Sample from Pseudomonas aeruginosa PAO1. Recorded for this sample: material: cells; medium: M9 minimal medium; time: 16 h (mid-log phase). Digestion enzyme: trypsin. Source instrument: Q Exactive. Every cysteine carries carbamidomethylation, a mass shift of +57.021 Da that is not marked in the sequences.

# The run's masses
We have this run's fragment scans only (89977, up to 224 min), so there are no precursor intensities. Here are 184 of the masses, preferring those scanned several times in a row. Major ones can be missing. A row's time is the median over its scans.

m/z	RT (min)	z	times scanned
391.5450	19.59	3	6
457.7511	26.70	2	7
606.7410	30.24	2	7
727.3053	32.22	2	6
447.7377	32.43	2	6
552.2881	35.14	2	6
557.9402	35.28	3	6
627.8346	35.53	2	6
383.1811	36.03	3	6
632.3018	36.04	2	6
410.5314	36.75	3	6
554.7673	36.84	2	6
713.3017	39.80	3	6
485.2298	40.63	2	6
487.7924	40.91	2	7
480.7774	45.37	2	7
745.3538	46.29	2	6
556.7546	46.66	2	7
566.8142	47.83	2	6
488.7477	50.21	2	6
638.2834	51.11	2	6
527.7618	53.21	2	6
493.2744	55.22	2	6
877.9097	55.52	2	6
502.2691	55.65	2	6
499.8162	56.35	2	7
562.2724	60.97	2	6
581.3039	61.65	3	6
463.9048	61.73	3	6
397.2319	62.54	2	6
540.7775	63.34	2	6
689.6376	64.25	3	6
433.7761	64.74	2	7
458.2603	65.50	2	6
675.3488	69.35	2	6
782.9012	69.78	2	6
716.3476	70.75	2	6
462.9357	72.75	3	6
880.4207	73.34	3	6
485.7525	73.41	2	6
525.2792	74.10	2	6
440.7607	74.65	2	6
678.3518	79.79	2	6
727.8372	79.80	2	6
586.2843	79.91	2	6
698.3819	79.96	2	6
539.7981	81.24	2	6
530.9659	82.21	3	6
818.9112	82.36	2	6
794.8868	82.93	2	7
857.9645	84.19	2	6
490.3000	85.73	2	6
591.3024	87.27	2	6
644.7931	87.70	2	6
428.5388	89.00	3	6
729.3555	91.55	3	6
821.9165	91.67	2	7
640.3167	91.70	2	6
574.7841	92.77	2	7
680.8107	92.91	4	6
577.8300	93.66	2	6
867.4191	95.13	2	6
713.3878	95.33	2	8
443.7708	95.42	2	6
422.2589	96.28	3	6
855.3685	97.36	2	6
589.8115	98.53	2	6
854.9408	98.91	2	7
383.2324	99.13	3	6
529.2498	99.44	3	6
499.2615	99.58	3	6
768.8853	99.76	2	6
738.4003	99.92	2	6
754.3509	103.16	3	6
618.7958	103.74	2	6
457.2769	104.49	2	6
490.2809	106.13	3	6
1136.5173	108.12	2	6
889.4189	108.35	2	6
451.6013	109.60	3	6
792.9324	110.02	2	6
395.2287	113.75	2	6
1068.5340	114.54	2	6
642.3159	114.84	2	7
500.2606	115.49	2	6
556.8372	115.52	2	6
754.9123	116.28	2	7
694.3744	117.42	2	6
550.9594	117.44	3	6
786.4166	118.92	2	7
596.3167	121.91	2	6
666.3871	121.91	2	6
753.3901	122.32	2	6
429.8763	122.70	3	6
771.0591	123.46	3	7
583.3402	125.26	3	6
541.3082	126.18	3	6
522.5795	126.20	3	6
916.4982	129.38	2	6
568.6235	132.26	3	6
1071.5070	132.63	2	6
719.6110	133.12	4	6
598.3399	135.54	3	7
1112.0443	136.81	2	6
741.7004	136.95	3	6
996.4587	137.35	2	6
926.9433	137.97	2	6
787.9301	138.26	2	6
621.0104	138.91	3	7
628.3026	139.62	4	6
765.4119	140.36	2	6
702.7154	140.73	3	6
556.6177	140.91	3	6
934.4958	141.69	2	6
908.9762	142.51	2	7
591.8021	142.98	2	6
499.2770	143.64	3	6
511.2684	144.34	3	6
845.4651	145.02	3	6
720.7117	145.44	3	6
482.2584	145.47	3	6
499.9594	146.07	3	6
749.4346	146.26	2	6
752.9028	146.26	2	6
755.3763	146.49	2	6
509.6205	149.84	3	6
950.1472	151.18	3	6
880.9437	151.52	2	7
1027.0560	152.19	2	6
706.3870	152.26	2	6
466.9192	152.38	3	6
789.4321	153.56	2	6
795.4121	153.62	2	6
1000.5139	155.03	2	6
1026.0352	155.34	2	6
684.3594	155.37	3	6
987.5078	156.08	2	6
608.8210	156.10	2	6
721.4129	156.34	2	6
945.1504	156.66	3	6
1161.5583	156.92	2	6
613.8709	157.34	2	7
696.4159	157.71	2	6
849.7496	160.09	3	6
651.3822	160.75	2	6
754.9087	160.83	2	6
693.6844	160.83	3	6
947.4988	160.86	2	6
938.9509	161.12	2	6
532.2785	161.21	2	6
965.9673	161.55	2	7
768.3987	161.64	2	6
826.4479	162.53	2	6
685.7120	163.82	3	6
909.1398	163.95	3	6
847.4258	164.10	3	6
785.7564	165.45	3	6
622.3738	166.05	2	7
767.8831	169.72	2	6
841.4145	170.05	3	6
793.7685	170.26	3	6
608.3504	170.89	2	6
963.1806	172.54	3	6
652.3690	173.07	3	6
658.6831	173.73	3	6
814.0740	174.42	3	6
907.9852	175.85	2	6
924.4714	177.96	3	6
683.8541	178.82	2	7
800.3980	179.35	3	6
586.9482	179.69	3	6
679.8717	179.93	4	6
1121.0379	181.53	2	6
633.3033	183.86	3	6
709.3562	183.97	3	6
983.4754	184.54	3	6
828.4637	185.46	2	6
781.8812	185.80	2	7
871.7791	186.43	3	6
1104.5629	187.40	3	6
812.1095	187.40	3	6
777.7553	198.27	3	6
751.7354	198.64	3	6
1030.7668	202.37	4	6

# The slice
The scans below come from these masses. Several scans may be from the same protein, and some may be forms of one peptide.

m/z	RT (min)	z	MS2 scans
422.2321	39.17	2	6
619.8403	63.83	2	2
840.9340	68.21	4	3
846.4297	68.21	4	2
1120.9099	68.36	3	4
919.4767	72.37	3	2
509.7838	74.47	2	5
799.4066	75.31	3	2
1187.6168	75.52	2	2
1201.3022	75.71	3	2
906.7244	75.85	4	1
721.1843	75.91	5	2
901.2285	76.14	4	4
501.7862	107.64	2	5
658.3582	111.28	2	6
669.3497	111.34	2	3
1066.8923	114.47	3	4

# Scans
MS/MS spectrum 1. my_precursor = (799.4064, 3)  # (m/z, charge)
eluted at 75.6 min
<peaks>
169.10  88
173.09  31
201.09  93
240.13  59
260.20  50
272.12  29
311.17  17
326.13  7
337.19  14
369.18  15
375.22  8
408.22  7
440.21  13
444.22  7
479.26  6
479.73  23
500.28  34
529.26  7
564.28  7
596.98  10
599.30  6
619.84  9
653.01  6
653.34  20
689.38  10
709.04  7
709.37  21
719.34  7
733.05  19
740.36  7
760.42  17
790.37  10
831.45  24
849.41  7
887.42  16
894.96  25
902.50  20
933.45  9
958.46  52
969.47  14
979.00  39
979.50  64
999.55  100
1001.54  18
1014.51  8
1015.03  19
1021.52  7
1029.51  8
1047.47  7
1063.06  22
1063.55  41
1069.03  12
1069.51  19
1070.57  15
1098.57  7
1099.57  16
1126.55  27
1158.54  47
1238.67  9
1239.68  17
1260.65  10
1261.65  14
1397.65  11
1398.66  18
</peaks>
Explained peaks:
mz,ion
260.20,y2
375.22,y3
689.38,y6
760.42,y7
831.45,y8
902.50,y9
999.55,y10
500.28,y10(2+)
1070.57,y11
1238.67,y13
619.84,y13(2+)
894.96,y18(2+)
979.00,y20(2+)
1014.51,y21(2+)
1063.06,y22(2+)
1098.57,y23(2+)
201.09,b2
272.12,b3
369.18,b4
440.21,b5
1158.54,b12
1397.65,b15
173.09,a2
169.10,internal-AP
240.13,internal-APA
311.17,internal-AAPA
337.19,internal-APAP
408.22,internal-PAAPA
479.26,internal-PAAPAA
979.50,y20(2+)+i
1398.66,b15+i
Top candidate: AEAPAPAPSESKPAAPAAASVQDIK, carrying a sodium ion in place of a proton (+21.982 Da) at an undetermined site 0.90
Source protein: Dihydrolipoyllysine-residue acetyltransferase component of pyruvate dehydrogenase complex (aceF, Q59638)

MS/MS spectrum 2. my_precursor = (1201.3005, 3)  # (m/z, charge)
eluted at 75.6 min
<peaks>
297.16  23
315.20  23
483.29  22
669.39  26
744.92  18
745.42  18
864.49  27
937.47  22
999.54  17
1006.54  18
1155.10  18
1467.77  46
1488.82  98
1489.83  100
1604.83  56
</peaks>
Explained peaks:
mz,ion
315.20,y3
483.29,y5
864.49,y10
1488.82,y16
744.92,y16(2+)
999.54,y22(2+)
669.39,b7
1604.83,b17
297.16,internal-QPA
745.42,y16(2+)+i
1489.83,y16+i
Top candidate: LKVEGAAPAAEEQPAAAPAQAAAPAAEQKPAAAAPAPAK 0.60; else none of these 0.40
Source protein: Dihydrolipoyllysine-residue acetyltransferase component of pyruvate dehydrogenase complex (aceF, Q59638), if the peptide is right

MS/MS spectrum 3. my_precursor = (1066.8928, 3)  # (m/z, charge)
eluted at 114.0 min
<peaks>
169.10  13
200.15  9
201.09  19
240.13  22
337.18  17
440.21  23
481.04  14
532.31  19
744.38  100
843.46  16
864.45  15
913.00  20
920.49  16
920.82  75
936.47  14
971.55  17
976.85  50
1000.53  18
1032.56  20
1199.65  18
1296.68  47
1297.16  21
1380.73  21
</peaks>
Explained peaks:
mz,ion
532.31,y6
744.38,y8
843.46,y9
971.55,y10
1199.65,y12
201.09,b2
440.21,b5
936.47,b21(2+)
1000.53,b22(2+)
169.10,internal-AP
240.13,internal-APA
337.18,internal-APAP
Top candidate: AEAPAPAPSESKPAAPAAASVQDIKVPDIGSAGK 0.60; else none of these 0.40
Source protein: Dihydrolipoyllysine-residue acetyltransferase component of pyruvate dehydrogenase complex (aceF, Q59638), if the peptide is right

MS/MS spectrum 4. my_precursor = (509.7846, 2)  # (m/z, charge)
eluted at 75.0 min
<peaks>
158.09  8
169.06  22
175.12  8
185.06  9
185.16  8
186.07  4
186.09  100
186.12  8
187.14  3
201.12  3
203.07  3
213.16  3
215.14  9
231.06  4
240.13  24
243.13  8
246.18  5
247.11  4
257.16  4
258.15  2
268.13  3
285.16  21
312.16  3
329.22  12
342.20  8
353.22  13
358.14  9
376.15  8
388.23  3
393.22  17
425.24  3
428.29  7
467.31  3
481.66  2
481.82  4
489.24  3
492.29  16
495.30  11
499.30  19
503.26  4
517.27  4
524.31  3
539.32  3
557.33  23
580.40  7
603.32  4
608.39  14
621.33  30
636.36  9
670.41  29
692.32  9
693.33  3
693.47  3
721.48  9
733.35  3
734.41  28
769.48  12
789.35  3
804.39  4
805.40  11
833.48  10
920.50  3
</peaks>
Explained peaks:
mz,ion
246.18,y2
393.22,y3
492.29,y4
621.33,y5
734.41,y6
833.48,y7
186.09,b2
285.16,b3
329.22,y3-CH4SO
428.29,y4-CH4SO
557.33,y5-CH4SO
603.32,y5-H2O
670.41,y6-CH4SO
769.48,y7-CH4SO
169.06,b2-NH3
268.13,b3-NH3
158.09,a2
257.16,a3
185.16,internal-VI-CO
213.16,internal-VI
215.14,internal-IE-CO
243.13,internal-IE
247.11,internal-VM[+15.9949]
342.20,internal-VIE
358.14,internal-EVM[+15.9949]-H2O
376.15,internal-EVM[+15.9949]
489.24,internal-IEVM[+15.9949]
Top candidate: ANVIEVM[+15.9949]VK 0.99
Source protein: Dihydrolipoyllysine-residue acetyltransferase component of pyruvate dehydrogenase complex (aceF, Q59638)

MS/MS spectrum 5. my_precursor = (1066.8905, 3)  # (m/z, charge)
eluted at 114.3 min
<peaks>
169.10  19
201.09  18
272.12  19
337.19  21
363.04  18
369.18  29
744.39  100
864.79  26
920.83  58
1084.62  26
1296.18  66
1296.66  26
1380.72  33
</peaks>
Relative to scan 1, this peptide measures about 802.45 Da heavier. Recurring here: scan 1's b2, b3 and b4. Moved by the same mass, divided by the ion's charge: scan 1's y18(2+) to 1296.18 (y27(2+) here).
Explained peaks:
mz,ion
744.39,y8
1084.62,y11
1296.18,y27(2+)
201.09,b2
272.12,b3
369.18,b4
169.10,internal-AP
337.19,internal-APAP
Top candidate: AEAPAPAPSESKPAAPAAASVQDIKVPDIGSAGK 0.60; else none of these 0.40
Source protein: Dihydrolipoyllysine-residue acetyltransferase component of pyruvate dehydrogenase complex (aceF, Q59638), if the peptide is right

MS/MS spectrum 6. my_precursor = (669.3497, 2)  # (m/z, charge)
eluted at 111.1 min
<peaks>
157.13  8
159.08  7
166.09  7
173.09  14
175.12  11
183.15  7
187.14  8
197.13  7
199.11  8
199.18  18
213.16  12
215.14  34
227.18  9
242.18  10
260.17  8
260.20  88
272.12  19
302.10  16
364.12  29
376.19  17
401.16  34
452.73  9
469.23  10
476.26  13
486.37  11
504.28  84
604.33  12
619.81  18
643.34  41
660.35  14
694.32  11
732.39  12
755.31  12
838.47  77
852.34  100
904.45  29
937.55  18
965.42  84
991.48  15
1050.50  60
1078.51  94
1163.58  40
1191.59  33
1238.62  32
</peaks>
Explained peaks:
mz,ion
260.20,y2
486.37,y4
838.47,y8
937.55,y9
1238.62,y12
619.81,y12(2+)
272.12,b3
401.16,b4
852.34,b9
965.42,b10
1078.51,b11
1191.59,b12
242.18,y2-H2O
1163.58,y11-H2O
1050.50,a11
660.35,prec-H2O(2+)
159.08,internal-GT
199.18,internal-LI-CO
227.18,internal-LI
302.10,internal-GDE
Top candidate: VGDEVGTGDLILK, carrying a sodium ion in place of a proton (+21.982 Da) at an undetermined site 0.90
Source protein: Dihydrolipoyllysine-residue acetyltransferase component of pyruvate dehydrogenase complex (aceF, Q59638)

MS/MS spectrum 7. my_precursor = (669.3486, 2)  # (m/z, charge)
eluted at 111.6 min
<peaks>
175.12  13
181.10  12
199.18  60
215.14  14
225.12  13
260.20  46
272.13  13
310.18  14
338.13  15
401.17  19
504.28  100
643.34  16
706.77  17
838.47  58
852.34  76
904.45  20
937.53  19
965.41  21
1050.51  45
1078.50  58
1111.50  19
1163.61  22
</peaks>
The same precursor as scan 6. Shared peaks include that scan's b3, b4, b9, b10, b11, y2, y8 and y9.
Explained peaks:
mz,ion
260.20,y2
838.47,y8
937.53,y9
272.13,b3
401.17,b4
852.34,b9
965.41,b10
1078.50,b11
1050.51,a11
Top candidate: VGDEVGTGDLILK and a sodium ion in place of a proton (+21.982 Da), position not fixed by the fragments 0.90
Source protein: Dihydrolipoyllysine-residue acetyltransferase component of pyruvate dehydrogenase complex (aceF, Q59638)

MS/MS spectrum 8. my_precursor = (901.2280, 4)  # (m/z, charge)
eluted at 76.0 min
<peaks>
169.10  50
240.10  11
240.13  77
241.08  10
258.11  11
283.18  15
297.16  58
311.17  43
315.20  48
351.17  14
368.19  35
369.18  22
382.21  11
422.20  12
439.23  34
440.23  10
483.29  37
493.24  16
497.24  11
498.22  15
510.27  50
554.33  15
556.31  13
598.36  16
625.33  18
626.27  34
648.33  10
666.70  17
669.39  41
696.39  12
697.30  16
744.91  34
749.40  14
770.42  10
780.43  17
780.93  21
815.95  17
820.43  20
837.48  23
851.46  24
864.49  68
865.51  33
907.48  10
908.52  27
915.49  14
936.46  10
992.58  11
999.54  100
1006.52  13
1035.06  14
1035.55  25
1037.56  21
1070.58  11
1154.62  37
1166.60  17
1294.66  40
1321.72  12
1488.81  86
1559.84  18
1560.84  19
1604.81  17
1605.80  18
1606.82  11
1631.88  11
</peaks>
Explained peaks:
mz,ion
315.20,y3
483.29,y5
554.33,y6
864.49,y10
992.58,y11
696.39,y15(2+)
1488.81,y16
744.91,y16(2+)
1559.84,y17
780.43,y17(2+)
815.95,y18(2+)
851.46,y19(2+)
915.49,y20(2+)
999.54,y22(2+)
666.70,y22(3+)
1035.06,y23(2+)
1070.58,y24(2+)
1154.62,y26(2+)
598.36,b6
669.39,b7
837.48,b9
908.52,b10
1037.56,b11
1166.60,b12
1294.66,b13
1604.81,b17
169.10,internal-AP
240.10,internal-EQ-H2O
240.13,internal-AAP
258.11,internal-EQ
297.16,internal-QPA
311.17,internal-AAPA
368.19,internal-QPAA
369.18,internal-PAAE
382.21,internal-PAAAA
439.23,internal-PAQAA
497.24,internal-PAAEQ
498.22,internal-PAAEE
510.27,internal-PAQAAA
625.33,internal-PAAEQK
626.27,internal-PAAEEQ
780.93,y17(2+)+i
1035.55,y23(2+)+i
1560.84,y17+i
Top candidate: LKVEGAAPAAEEQPAAAPAQAAAPAAEQKPAAAAPAPAK 0.99
Source protein: Dihydrolipoyllysine-residue acetyltransferase component of pyruvate dehydrogenase complex (aceF, Q59638)

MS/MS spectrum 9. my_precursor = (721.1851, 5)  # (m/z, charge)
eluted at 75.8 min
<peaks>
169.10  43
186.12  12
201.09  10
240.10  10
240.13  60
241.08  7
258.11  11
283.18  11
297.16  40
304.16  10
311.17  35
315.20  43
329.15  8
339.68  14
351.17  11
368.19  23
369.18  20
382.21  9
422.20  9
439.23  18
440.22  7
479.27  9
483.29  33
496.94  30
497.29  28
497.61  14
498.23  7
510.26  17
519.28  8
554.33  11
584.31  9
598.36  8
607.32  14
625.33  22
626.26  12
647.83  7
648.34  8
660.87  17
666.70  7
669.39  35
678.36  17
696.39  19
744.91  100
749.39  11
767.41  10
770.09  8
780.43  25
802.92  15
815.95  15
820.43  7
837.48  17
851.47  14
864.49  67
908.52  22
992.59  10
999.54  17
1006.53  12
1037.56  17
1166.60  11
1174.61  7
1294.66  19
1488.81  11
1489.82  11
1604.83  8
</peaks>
The same neutral mass as scan 8, in a different charge state and at about the same time. Shared peaks include scan 8's y15(2+), y16, y16(2+), y17(2+), y18(2+), y19(2+), y22(2+) and y22(3+).
Explained peaks:
mz,ion
315.20,y3
483.29,y5
554.33,y6
864.49,y10
992.59,y11
660.87,y14(2+)
696.39,y15(2+)
1488.81,y16
744.91,y16(2+)
496.94,y16(3+)
780.43,y17(2+)
815.95,y18(2+)
851.47,y19(2+)
999.54,y22(2+)
666.70,y22(3+)
770.09,y26(3+)
598.36,b6
669.39,b7
837.48,b9
908.52,b10
1037.56,b11
519.28,b11(2+)
1166.60,b12
1294.66,b13
647.83,b13(2+)
1604.83,b17
802.92,b17(2+)
169.10,internal-AP
201.09,internal-AE
240.10,internal-EQ-H2O
240.13,internal-AAP
258.11,internal-EQ
297.16,internal-QPA
311.17,internal-AAPA
329.15,internal-AEQ
368.19,internal-QPAA
369.18,internal-PAAE
382.21,internal-PAAAA
439.23,internal-PAQAA
510.26,internal-PAQAAA
625.33,internal-PAAEQK
648.34,b13(2+)+i
1489.82,y16+i
Top candidate: LKVEGAAPAAEEQPAAAPAQAAAPAAEQKPAAAAPAPAK 0.99
Source protein: Dihydrolipoyllysine-residue acetyltransferase component of pyruvate dehydrogenase complex (aceF, Q59638)

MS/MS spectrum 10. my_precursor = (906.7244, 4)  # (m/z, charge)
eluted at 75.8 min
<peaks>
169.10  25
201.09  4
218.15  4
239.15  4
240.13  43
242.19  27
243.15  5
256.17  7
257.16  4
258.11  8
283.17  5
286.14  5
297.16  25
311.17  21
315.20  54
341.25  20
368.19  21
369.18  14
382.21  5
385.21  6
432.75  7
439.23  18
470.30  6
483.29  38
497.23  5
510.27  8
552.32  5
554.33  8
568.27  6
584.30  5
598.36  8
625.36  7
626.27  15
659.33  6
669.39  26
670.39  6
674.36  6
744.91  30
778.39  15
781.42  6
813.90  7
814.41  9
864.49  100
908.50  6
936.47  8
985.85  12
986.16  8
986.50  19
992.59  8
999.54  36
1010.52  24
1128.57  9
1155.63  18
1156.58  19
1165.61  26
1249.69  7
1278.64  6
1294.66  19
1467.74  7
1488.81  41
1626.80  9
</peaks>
Explained peaks: no assignments
Top candidate: not identified

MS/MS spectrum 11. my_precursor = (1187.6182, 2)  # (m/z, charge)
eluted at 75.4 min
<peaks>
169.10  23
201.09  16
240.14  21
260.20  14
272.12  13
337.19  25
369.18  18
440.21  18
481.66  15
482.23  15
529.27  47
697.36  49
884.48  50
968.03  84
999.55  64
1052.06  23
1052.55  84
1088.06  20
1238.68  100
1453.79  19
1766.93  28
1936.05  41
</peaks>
Relative to scan 1, this peptide measures about 21.98 Da lighter. Shared peaks include scan 1's b2, b3, b4, b5, y2, y10 and y13. Shifted by that mass, divided by the ion's charge: that scan's y20(2+) to 968.03, y22(2+) to 1052.06.
Explained peaks:
mz,ion
260.20,y2
999.55,y10
1238.68,y13
1453.79,y15
1766.93,y18
968.03,y20(2+)
1052.06,y22(2+)
201.09,b2
272.12,b3
369.18,b4
440.21,b5
884.48,y9-H2O
169.10,internal-AP
240.14,internal-APA
337.19,internal-APAP
482.23,internal-PAPSE
Top candidate: AEAPAPAPSESKPAAPAAASVQDIK 0.90
Source protein: Dihydrolipoyllysine-residue acetyltransferase component of pyruvate dehydrogenase complex (aceF, Q59638)

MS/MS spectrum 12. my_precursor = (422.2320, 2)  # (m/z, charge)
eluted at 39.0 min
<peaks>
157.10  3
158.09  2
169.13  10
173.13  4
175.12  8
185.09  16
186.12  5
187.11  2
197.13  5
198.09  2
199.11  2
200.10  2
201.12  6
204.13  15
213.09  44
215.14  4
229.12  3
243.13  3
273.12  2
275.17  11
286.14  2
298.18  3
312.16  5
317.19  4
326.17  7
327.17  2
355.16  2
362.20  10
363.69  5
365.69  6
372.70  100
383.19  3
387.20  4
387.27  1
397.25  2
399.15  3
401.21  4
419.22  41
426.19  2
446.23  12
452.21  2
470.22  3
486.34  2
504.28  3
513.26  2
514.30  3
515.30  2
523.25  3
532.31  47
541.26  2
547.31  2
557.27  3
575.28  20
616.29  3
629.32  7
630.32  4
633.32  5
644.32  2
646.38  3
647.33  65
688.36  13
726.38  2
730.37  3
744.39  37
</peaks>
Explained peaks:
mz,ion
204.13,y2
275.17,y3
362.20,y4
419.22,y5
532.31,y6
647.33,y7
744.39,y8
372.70,y8(2+)
197.13,b2
312.16,b3
186.12,y2-H2O
187.11,y2-NH3
401.21,y5-H2O
514.30,y6-H2O
629.32,y7-H2O
726.38,y8-H2O
363.69,y8-H2O(2+)
169.13,a2
185.09,internal-PD-CO
213.09,internal-PD
273.12,internal-GSAG
286.14,internal-DIG
326.17,internal-PDI
383.19,internal-PDIG
470.22,internal-PDIGS
541.26,internal-PDIGSA
Top candidate: VPDIGSAGK 0.99
Source protein: Dihydrolipoyllysine-residue acetyltransferase component of pyruvate dehydrogenase complex (aceF, Q59638)

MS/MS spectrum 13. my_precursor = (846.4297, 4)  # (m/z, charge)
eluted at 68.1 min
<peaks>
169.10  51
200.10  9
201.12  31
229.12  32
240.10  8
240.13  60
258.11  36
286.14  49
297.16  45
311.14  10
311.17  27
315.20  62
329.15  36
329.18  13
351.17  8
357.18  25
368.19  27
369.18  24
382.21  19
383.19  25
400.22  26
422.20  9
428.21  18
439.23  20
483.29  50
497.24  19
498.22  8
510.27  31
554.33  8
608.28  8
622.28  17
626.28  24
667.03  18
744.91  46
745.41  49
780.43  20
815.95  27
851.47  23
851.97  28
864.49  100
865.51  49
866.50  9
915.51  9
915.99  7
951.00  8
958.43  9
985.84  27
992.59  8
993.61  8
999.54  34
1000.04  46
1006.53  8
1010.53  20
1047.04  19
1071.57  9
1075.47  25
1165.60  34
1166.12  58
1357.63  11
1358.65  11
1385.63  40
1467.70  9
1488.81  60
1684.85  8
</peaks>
Explained peaks:
mz,ion
315.20,y3
483.29,y5
554.33,y6
864.49,y10
992.59,y11
1488.81,y16
744.91,y16(2+)
780.43,y17(2+)
815.95,y18(2+)
851.47,y19(2+)
915.51,y20(2+)
999.54,y22(2+)
985.84,y32(3+)
229.12,b2
286.14,b3
357.18,b4
428.21,b5
1075.47,b11
1385.63,b15
201.12,a2
329.18,a4
400.22,a5
1357.63,a15
169.10,internal-AP
200.10,internal-AQ
240.10,internal-EQ-H2O
240.13,internal-AAP
258.11,internal-EQ
297.16,internal-QPA
311.14,internal-AEQ-H2O
311.17,internal-AAPA
329.15,internal-AEQ
368.19,internal-QPAA
369.18,internal-PAAE
382.21,internal-PAAAA
439.23,internal-PAQAA
497.24,internal-PAAEQ
510.27,internal-PAQAAA
745.41,y16(2+)+i
851.97,y19(2+)+i
1000.04,y22(2+)+i
Top candidate: VEGAAPAAEEQPAAAPAQAAAPAAEQKPAAAAPAPAK with a sodium ion in place of a proton (+21.982 Da) (unlocalised) 0.40; else none of these 0.60
Source protein: Dihydrolipoyllysine-residue acetyltransferase component of pyruvate dehydrogenase complex (aceF, Q59638), if the peptide is right

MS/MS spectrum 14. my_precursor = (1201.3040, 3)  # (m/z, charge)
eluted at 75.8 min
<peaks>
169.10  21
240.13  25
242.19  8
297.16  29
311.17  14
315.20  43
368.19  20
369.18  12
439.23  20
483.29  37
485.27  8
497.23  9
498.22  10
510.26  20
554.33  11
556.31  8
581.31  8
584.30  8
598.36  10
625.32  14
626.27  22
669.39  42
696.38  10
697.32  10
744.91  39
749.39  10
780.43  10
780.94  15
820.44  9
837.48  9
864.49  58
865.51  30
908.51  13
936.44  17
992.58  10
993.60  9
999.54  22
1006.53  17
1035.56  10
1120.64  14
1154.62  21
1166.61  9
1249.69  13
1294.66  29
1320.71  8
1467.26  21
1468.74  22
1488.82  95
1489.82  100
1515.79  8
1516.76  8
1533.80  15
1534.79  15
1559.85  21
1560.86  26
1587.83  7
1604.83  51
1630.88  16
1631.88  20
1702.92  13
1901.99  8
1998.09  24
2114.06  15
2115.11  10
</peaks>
The same neutral mass as scan 9, at another charge and at about the same time. The peaks in common include that scan's y6, y10, y11, y15(2+), y16, y16(2+), y17(2+) and y22(2+).
Explained peaks:
mz,ion
315.20,y3
483.29,y5
554.33,y6
864.49,y10
992.58,y11
1120.64,y12
1249.69,y13
1320.71,y14
696.38,y15(2+)
1488.82,y16
744.91,y16(2+)
1559.85,y17
780.43,y17(2+)
1630.88,y18
1998.09,y22
999.54,y22(2+)
1154.62,y26(2+)
1467.26,y32(2+)
242.19,b2
598.36,b6
669.39,b7
837.48,b9
908.51,b10
1166.61,b12
1294.66,b13
1533.80,b16
1604.83,b17
2114.06,b23
1515.79,b16-H2O
1516.76,b16-NH3
169.10,internal-AP
240.13,internal-AAP
297.16,internal-QPA
311.17,internal-AAPA
368.19,internal-QPAA
369.18,internal-PAAE
439.23,internal-PAQAA
497.23,internal-PAAEQ
510.26,internal-PAQAAA
626.27,internal-PAAEEQ
780.94,y17(2+)+i
1489.82,y16+i
1534.79,b16+i
1560.86,y17+i
1631.88,y18+i
Top candidate: LKVEGAAPAAEEQPAAAPAQAAAPAAEQKPAAAAPAPAK 0.99
Source protein: Dihydrolipoyllysine-residue acetyltransferase component of pyruvate dehydrogenase complex (aceF, Q59638)

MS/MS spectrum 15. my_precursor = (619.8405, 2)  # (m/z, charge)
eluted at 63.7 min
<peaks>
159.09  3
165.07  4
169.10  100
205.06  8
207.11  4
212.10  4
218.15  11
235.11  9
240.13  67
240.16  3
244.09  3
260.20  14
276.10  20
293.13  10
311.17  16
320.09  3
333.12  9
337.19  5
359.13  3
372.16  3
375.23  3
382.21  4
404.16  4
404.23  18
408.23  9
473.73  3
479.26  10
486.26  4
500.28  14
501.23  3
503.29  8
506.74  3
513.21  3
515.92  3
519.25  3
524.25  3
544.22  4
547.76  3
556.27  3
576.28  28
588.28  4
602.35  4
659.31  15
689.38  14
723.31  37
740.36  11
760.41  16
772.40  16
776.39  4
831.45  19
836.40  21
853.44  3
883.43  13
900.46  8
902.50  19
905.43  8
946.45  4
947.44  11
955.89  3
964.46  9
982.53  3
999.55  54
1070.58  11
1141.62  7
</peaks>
Relative to scan 1, this peptide measures about 1157.53 Da lighter. The peaks in common include scan 1's y3, y6, y7, y8, y9, y10, y10(2+) and y11.
Explained peaks:
mz,ion
260.20,y2
375.23,y3
503.29,y4
602.35,y5
689.38,y6
760.41,y7
831.45,y8
902.50,y9
999.55,y10
500.28,y10(2+)
1070.58,y11
1141.62,y12
169.10,b2
240.13,b3
337.19,b4
408.23,b5
479.26,b6
486.26,y4-NH3
982.53,y10-NH3
244.09,internal-QD
311.17,internal-AAPA
Top candidate: PAAPAAASVQDIK 0.99
Source protein: Dihydrolipoyllysine-residue acetyltransferase component of pyruvate dehydrogenase complex (aceF, Q59638)

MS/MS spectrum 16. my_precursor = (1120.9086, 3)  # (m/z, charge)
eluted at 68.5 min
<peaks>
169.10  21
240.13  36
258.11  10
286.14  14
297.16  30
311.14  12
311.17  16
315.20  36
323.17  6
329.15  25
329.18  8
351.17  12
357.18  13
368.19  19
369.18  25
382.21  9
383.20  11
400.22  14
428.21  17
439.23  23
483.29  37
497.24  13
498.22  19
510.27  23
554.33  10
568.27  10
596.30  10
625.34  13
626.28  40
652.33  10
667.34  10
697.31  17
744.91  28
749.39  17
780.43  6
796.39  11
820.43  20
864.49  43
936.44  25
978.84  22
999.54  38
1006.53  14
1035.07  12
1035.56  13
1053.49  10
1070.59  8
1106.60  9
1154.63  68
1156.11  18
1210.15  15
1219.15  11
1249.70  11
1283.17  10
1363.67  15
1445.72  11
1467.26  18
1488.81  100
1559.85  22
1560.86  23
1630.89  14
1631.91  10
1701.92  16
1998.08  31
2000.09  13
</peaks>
Relative to scan 8, the neutral mass is about 241.18 Da lighter. The peaks in common include that scan's y16, y16(2+), y17, y17(2+), y22(2+), y23(2+), y24(2+) and y26(2+). Shifted by that mass: scan 8's b6 to 357.18 (b4 here), b7 to 428.21 (b5 here), b9 to 596.30 (b7 here), b10 to 667.34 (b8 here), b11 to 796.39 (b9 here).
Explained peaks:
mz,ion
315.20,y3
483.29,y5
554.33,y6
864.49,y10
1249.70,y13
625.34,y13(2+)
1488.81,y16
744.91,y16(2+)
1559.85,y17
780.43,y17(2+)
1630.89,y18
1701.92,y19
1998.08,y22
999.54,y22(2+)
1035.07,y23(2+)
1070.59,y24(2+)
1154.63,y26(2+)
1283.17,y28(2+)
1467.26,y32(2+)
286.14,b3
357.18,b4
428.21,b5
596.30,b7
667.34,b8
796.39,b9
1053.49,b11
1363.67,b15
1210.15,y27-NH3(2+)
329.18,a4
400.22,a5
169.10,internal-AP
240.13,internal-AAP
258.11,internal-EQ
297.16,internal-QPA
311.14,internal-AEQ-H2O
311.17,internal-AAPA
329.15,internal-AEQ
368.19,internal-QPAA
369.18,internal-PAAE
382.21,internal-PAAAA
497.24,internal-PAAEQ
498.22,internal-PAAEE
510.27,internal-PAQAAA
626.28,internal-PAAEEQ
1560.86,y17+i
Top candidate: VEGAAPAAEEQPAAAPAQAAAPAAEQKPAAAAPAPAK 0.99
Source protein: Dihydrolipoyllysine-residue acetyltransferase component of pyruvate dehydrogenase complex (aceF, Q59638)

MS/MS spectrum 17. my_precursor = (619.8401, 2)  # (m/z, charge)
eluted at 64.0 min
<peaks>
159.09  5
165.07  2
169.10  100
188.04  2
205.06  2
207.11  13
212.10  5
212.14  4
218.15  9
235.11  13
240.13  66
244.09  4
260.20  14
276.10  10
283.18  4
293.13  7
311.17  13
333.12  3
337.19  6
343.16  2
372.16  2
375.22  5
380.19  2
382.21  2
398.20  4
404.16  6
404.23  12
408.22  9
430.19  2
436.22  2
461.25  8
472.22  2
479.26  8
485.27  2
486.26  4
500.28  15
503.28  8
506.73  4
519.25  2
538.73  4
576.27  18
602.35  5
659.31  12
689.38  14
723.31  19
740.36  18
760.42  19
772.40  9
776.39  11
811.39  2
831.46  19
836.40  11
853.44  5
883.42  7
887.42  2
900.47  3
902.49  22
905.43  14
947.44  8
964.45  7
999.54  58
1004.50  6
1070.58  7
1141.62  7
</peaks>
Same precursor as scan 15 and at about the same time. The peaks in common include that scan's y6, y7, y8, y9, y10, y10(2+), y11 and y12.
Explained peaks:
mz,ion
260.20,y2
375.22,y3
503.28,y4
602.35,y5
689.38,y6
760.42,y7
831.46,y8
902.49,y9
999.54,y10
500.28,y10(2+)
1070.58,y11
1141.62,y12
169.10,b2
240.13,b3
337.19,b4
408.22,b5
479.26,b6
485.27,y4-H2O
486.26,y4-NH3
461.25,b6-H2O
212.14,a3
244.09,internal-QD
311.17,internal-AAPA
343.16,internal-VQD
398.20,internal-PAAAS
430.19,internal-SVQD
Top candidate: PAAPAAASVQDIK 0.99
Source protein: Dihydrolipoyllysine-residue acetyltransferase component of pyruvate dehydrogenase complex (aceF, Q59638)

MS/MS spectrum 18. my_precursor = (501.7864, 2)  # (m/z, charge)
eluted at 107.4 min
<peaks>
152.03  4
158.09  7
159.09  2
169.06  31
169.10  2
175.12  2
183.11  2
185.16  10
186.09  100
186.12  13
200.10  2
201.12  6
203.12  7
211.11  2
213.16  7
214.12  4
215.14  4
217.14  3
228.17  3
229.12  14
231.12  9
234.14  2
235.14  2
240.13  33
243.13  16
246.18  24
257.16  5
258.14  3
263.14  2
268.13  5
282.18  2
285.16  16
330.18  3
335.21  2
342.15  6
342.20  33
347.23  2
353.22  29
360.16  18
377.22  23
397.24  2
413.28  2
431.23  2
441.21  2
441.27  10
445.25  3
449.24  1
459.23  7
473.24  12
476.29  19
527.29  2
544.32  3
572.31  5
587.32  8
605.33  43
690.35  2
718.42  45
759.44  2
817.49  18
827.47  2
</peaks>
Against scan 4, the neutral mass is about 16.00 Da lighter. The peaks in common include scan 4's b2, b3 and y2. Shifted by that mass: that scan's y3 to 377.22, y4 to 476.29, y5 to 605.33, y6 to 718.42, y7 to 817.49.
Explained peaks:
mz,ion
246.18,y2
377.22,y3
476.29,y4
605.33,y5
718.42,y6
817.49,y7
186.09,b2
285.16,b3
228.17,y2-H2O
587.32,y5-H2O
169.06,b2-NH3
268.13,b3-NH3
158.09,a2
257.16,a3
185.16,internal-VI-CO
186.12,internal-NV-CO
201.12,internal-EV-CO
203.12,internal-VM-CO
211.11,internal-EV-H2O
213.16,internal-VI
214.12,internal-NV
215.14,internal-IE-CO
229.12,internal-EV
231.12,internal-VM
243.13,internal-IE
330.18,internal-VMV
342.15,internal-EVM-H2O
342.20,internal-VIE
360.16,internal-EVM
441.27,internal-VIEV
459.23,internal-EVMV
473.24,internal-IEVM
Top candidate: ANVIEVMVK 0.99
Source protein: Dihydrolipoyllysine-residue acetyltransferase component of pyruvate dehydrogenase complex (aceF, Q59638)

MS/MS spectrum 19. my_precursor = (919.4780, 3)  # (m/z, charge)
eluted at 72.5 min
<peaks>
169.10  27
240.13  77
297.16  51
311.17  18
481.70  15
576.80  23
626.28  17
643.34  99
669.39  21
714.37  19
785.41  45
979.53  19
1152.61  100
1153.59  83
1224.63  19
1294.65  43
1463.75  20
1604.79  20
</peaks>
Compared with scan 8, this peptide measures about 845.47 Da lighter. Recurring here: scan 8's b7 and b13. Shifted by that mass, divided by the ion's charge: that scan's y16 to 643.34 (y6 here), y17 to 714.37 (y7 here), y22(2+) to 576.80 (y12(2+) here).
Explained peaks:
mz,ion
643.34,y6
714.37,y7
785.41,y8
1152.61,y12
576.80,y12(2+)
669.39,b7
1294.65,b13
169.10,internal-AP
240.13,internal-AAP
297.16,internal-QPA
311.17,internal-AAPA
626.28,internal-PAAEEQ
Top candidate: LKVEGAAPAAEEQPAAAPAQAAAPAAEQK 0.60; else none of these 0.40
Source protein: Dihydrolipoyllysine-residue acetyltransferase component of pyruvate dehydrogenase complex (aceF, Q59638), if the peptide is right

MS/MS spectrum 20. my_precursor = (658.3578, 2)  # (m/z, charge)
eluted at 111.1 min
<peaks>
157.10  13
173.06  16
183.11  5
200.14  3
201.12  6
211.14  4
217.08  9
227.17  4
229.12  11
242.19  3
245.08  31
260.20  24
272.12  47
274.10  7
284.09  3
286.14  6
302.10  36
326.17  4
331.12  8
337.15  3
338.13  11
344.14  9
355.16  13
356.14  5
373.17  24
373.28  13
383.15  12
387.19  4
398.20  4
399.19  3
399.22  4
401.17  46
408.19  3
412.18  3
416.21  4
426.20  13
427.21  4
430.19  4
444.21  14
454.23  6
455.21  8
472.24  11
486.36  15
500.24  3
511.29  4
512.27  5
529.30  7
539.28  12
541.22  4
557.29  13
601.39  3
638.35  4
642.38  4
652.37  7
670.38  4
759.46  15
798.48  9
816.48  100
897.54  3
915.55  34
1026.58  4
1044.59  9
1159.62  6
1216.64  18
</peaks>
Relative to scan 7, the neutral mass is about 21.98 Da lighter. Shared peaks include scan 7's b3, b4 and y2. Shifted by that mass: that scan's y8 to 816.48, y9 to 915.55.
Explained peaks:
mz,ion
260.20,y2
373.28,y3
486.36,y4
601.39,y5
759.46,y7
816.48,y8
915.55,y9
1044.59,y10
1159.62,y11
1216.64,y12
157.10,b2
272.12,b3
401.17,b4
500.24,b5
242.19,y2-H2O
798.48,y8-H2O
897.54,y9-H2O
1026.58,y10-H2O
383.15,b4-H2O
373.17,a4
472.24,a5
173.06,internal-GD
201.12,internal-EV-CO
217.08,internal-DE-CO
227.17,internal-LI
229.12,internal-EV
245.08,internal-DE
274.10,internal-TGD
284.09,internal-GDE-H2O
286.14,internal-EVG
302.10,internal-GDE
331.12,internal-GTGD
344.14,internal-DEV
387.19,internal-EVGT
399.22,internal-GDLI
Top candidate: VGDEVGTGDLILK 0.99
Source protein: Dihydrolipoyllysine-residue acetyltransferase component of pyruvate dehydrogenase complex (aceF, Q59638)

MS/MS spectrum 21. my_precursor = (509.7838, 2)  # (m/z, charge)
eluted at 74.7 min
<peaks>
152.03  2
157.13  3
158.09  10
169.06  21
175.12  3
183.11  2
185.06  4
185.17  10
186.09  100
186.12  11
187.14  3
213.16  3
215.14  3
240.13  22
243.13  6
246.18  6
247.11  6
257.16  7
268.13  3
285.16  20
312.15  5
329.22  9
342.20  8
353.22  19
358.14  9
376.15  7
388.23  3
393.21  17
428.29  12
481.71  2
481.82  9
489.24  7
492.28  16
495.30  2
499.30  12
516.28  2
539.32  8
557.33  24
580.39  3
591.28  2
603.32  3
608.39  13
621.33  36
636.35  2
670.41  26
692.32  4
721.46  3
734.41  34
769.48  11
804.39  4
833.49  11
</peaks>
Same precursor as scan 4 and at about the same time. The peaks in common include scan 4's b2, b3, y2, y3, y4, y5, y6 and y7.
Explained peaks:
mz,ion
246.18,y2
393.21,y3
492.28,y4
621.33,y5
734.41,y6
833.49,y7
186.09,b2
285.16,b3
329.22,y3-CH4SO
428.29,y4-CH4SO
557.33,y5-CH4SO
670.41,y6-CH4SO
769.48,y7-CH4SO
169.06,b2-NH3
268.13,b3-NH3
158.09,a2
257.16,a3
185.17,internal-VI-CO
213.16,internal-VI
215.14,internal-IE-CO
243.13,internal-IE
247.11,internal-VM[+15.9949]
342.20,internal-VIE
358.14,internal-EVM[+15.9949]-H2O
376.15,internal-EVM[+15.9949]
Top candidate: ANVIEVM[+15.9949]VK 0.99
Source protein: Dihydrolipoyllysine-residue acetyltransferase component of pyruvate dehydrogenase complex (aceF, Q59638)

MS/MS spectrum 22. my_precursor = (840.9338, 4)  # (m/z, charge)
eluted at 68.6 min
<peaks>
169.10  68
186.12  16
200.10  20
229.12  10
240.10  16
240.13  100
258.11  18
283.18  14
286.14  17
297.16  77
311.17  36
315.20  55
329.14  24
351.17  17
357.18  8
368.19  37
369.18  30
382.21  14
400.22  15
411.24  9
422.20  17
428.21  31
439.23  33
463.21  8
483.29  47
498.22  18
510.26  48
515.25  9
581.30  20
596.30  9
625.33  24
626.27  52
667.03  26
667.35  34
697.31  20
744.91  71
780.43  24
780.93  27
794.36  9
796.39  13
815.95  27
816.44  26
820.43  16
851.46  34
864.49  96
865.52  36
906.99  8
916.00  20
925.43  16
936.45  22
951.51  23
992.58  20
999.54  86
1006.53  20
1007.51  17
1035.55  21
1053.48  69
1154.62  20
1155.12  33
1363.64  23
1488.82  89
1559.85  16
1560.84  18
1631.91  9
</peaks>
Same neutral mass as scan 16, at another charge and at about the same time. The peaks in common include that scan's y5, y10, y16, y16(2+), y17, y17(2+), y22(2+) and y26(2+).
Explained peaks:
mz,ion
315.20,y3
483.29,y5
864.49,y10
992.58,y11
1488.82,y16
744.91,y16(2+)
1559.85,y17
780.43,y17(2+)
815.95,y18(2+)
851.46,y19(2+)
999.54,y22(2+)
1154.62,y26(2+)
229.12,b2
286.14,b3
357.18,b4
428.21,b5
596.30,b7
796.39,b9
925.43,b10
1053.48,b11
1363.64,b15
906.99,y20-NH3(2+)
400.22,a5
169.10,internal-AP
200.10,internal-AQ
240.10,internal-EQ-H2O
240.13,internal-AAP
258.11,internal-EQ
297.16,internal-QPA
311.17,internal-AAPA
329.14,internal-AEQ
368.19,internal-QPAA
369.18,internal-PAAE
382.21,internal-PAAAA
439.23,internal-PAQAA
498.22,internal-PAAEE
510.26,internal-PAQAAA
626.27,internal-PAAEEQ
780.93,y17(2+)+i
1155.12,y26(2+)+i
Top candidate: VEGAAPAAEEQPAAAPAQAAAPAAEQKPAAAAPAPAK 0.99
Source protein: Dihydrolipoyllysine-residue acetyltransferase component of pyruvate dehydrogenase complex (aceF, Q59638)

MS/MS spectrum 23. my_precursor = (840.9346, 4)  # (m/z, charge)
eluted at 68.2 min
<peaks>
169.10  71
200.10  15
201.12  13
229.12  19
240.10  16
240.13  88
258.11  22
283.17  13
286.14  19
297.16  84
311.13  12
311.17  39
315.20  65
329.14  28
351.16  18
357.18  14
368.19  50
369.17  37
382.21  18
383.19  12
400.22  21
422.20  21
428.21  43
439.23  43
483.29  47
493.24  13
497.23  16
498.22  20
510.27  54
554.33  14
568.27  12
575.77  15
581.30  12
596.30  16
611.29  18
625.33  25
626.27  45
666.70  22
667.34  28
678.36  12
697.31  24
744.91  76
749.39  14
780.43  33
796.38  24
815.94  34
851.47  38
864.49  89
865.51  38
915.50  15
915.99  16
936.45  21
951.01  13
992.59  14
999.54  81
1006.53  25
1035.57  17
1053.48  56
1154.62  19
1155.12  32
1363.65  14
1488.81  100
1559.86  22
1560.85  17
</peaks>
The same precursor as scan 22 and at about the same time. Shared peaks include scan 22's y16, y16(2+), y17, y17(2+), y18(2+), y19(2+), y22(2+) and y26(2+).
Explained peaks:
mz,ion
315.20,y3
483.29,y5
554.33,y6
864.49,y10
992.59,y11
1488.81,y16
744.91,y16(2+)
1559.86,y17
780.43,y17(2+)
815.94,y18(2+)
851.47,y19(2+)
915.50,y20(2+)
951.01,y21(2+)
999.54,y22(2+)
666.70,y22(3+)
1154.62,y26(2+)
229.12,b2
286.14,b3
357.18,b4
428.21,b5
596.30,b7
667.34,b8
796.38,b9
1053.48,b11
1363.65,b15
201.12,a2
400.22,a5
169.10,internal-AP
200.10,internal-AQ
240.10,internal-EQ-H2O
240.13,internal-AAP
258.11,internal-EQ
297.16,internal-QPA
311.13,internal-AEQ-H2O
311.17,internal-AAPA
329.14,internal-AEQ
368.19,internal-QPAA
369.17,internal-PAAE
382.21,internal-PAAAA
439.23,internal-PAQAA
497.23,internal-PAAEQ
498.22,internal-PAAEE
510.27,internal-PAQAAA
625.33,internal-PAAEQK
626.27,internal-PAAEEQ
1155.12,y26(2+)+i
Top candidate: VEGAAPAAEEQPAAAPAQAAAPAAEQKPAAAAPAPAK 0.99
Source protein: Dihydrolipoyllysine-residue acetyltransferase component of pyruvate dehydrogenase complex (aceF, Q59638)

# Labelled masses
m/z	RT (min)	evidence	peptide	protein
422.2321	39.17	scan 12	VPDIGSAGK	aceF
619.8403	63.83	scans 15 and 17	PAAPAAASVQDIK	aceF
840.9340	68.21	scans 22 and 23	VEGAAPAAEEQPAAAPAQAAAPAAEQKPAAAAPAPAK	aceF
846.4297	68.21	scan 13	VEGAAPAAEEQPAAAPAQAAAPAAEQKPAAAAPAPAK with a sodium ion in place of a proton (+21.982 Da) (unlocalised) (only a guess)	aceF, if the peptide is right
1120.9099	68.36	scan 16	VEGAAPAAEEQPAAAPAQAAAPAAEQKPAAAAPAPAK	aceF
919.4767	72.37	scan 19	LKVEGAAPAAEEQPAAAPAQAAAPAAEQK (uncertain)	aceF, if the peptide is right
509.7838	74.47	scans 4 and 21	ANVIEVM[+15.9949]VK	aceF
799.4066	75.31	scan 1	AEAPAPAPSESKPAAPAAASVQDIK + a sodium ion in place of a proton (+21.982 Da) (site open)	aceF
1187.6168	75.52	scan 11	AEAPAPAPSESKPAAPAAASVQDIK	aceF
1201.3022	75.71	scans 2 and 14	LKVEGAAPAAEEQPAAAPAQAAAPAAEQKPAAAAPAPAK	aceF
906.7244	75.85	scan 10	unknown	-
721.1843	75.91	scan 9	LKVEGAAPAAEEQPAAAPAQAAAPAAEQKPAAAAPAPAK	aceF
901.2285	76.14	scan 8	LKVEGAAPAAEEQPAAAPAQAAAPAAEQKPAAAAPAPAK	aceF
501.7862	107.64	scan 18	ANVIEVMVK	aceF
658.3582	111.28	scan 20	VGDEVGTGDLILK	aceF
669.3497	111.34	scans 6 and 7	VGDEVGTGDLILK, carrying a sodium ion in place of a proton (+21.982 Da) at an undetermined site	aceF
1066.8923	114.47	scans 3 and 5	AEAPAPAPSESKPAAPAAASVQDIKVPDIGSAGK (uncertain)	aceF, if the peptide is right

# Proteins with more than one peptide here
- Scans 1, 4, 6, 7, 8, 9, 11, 12, 14, 15, 16, 17, 18, 20, 21, 22 and 23: 7 peptides of Dihydrolipoyllysine-residue acetyltransferase component of pyruvate dehydrogenase complex (aceF, Q59638). These scans cover residues 99-141 and 179-230 of its 547 residues. Scans 2, 3, 5, 13 and 19 may belong here too.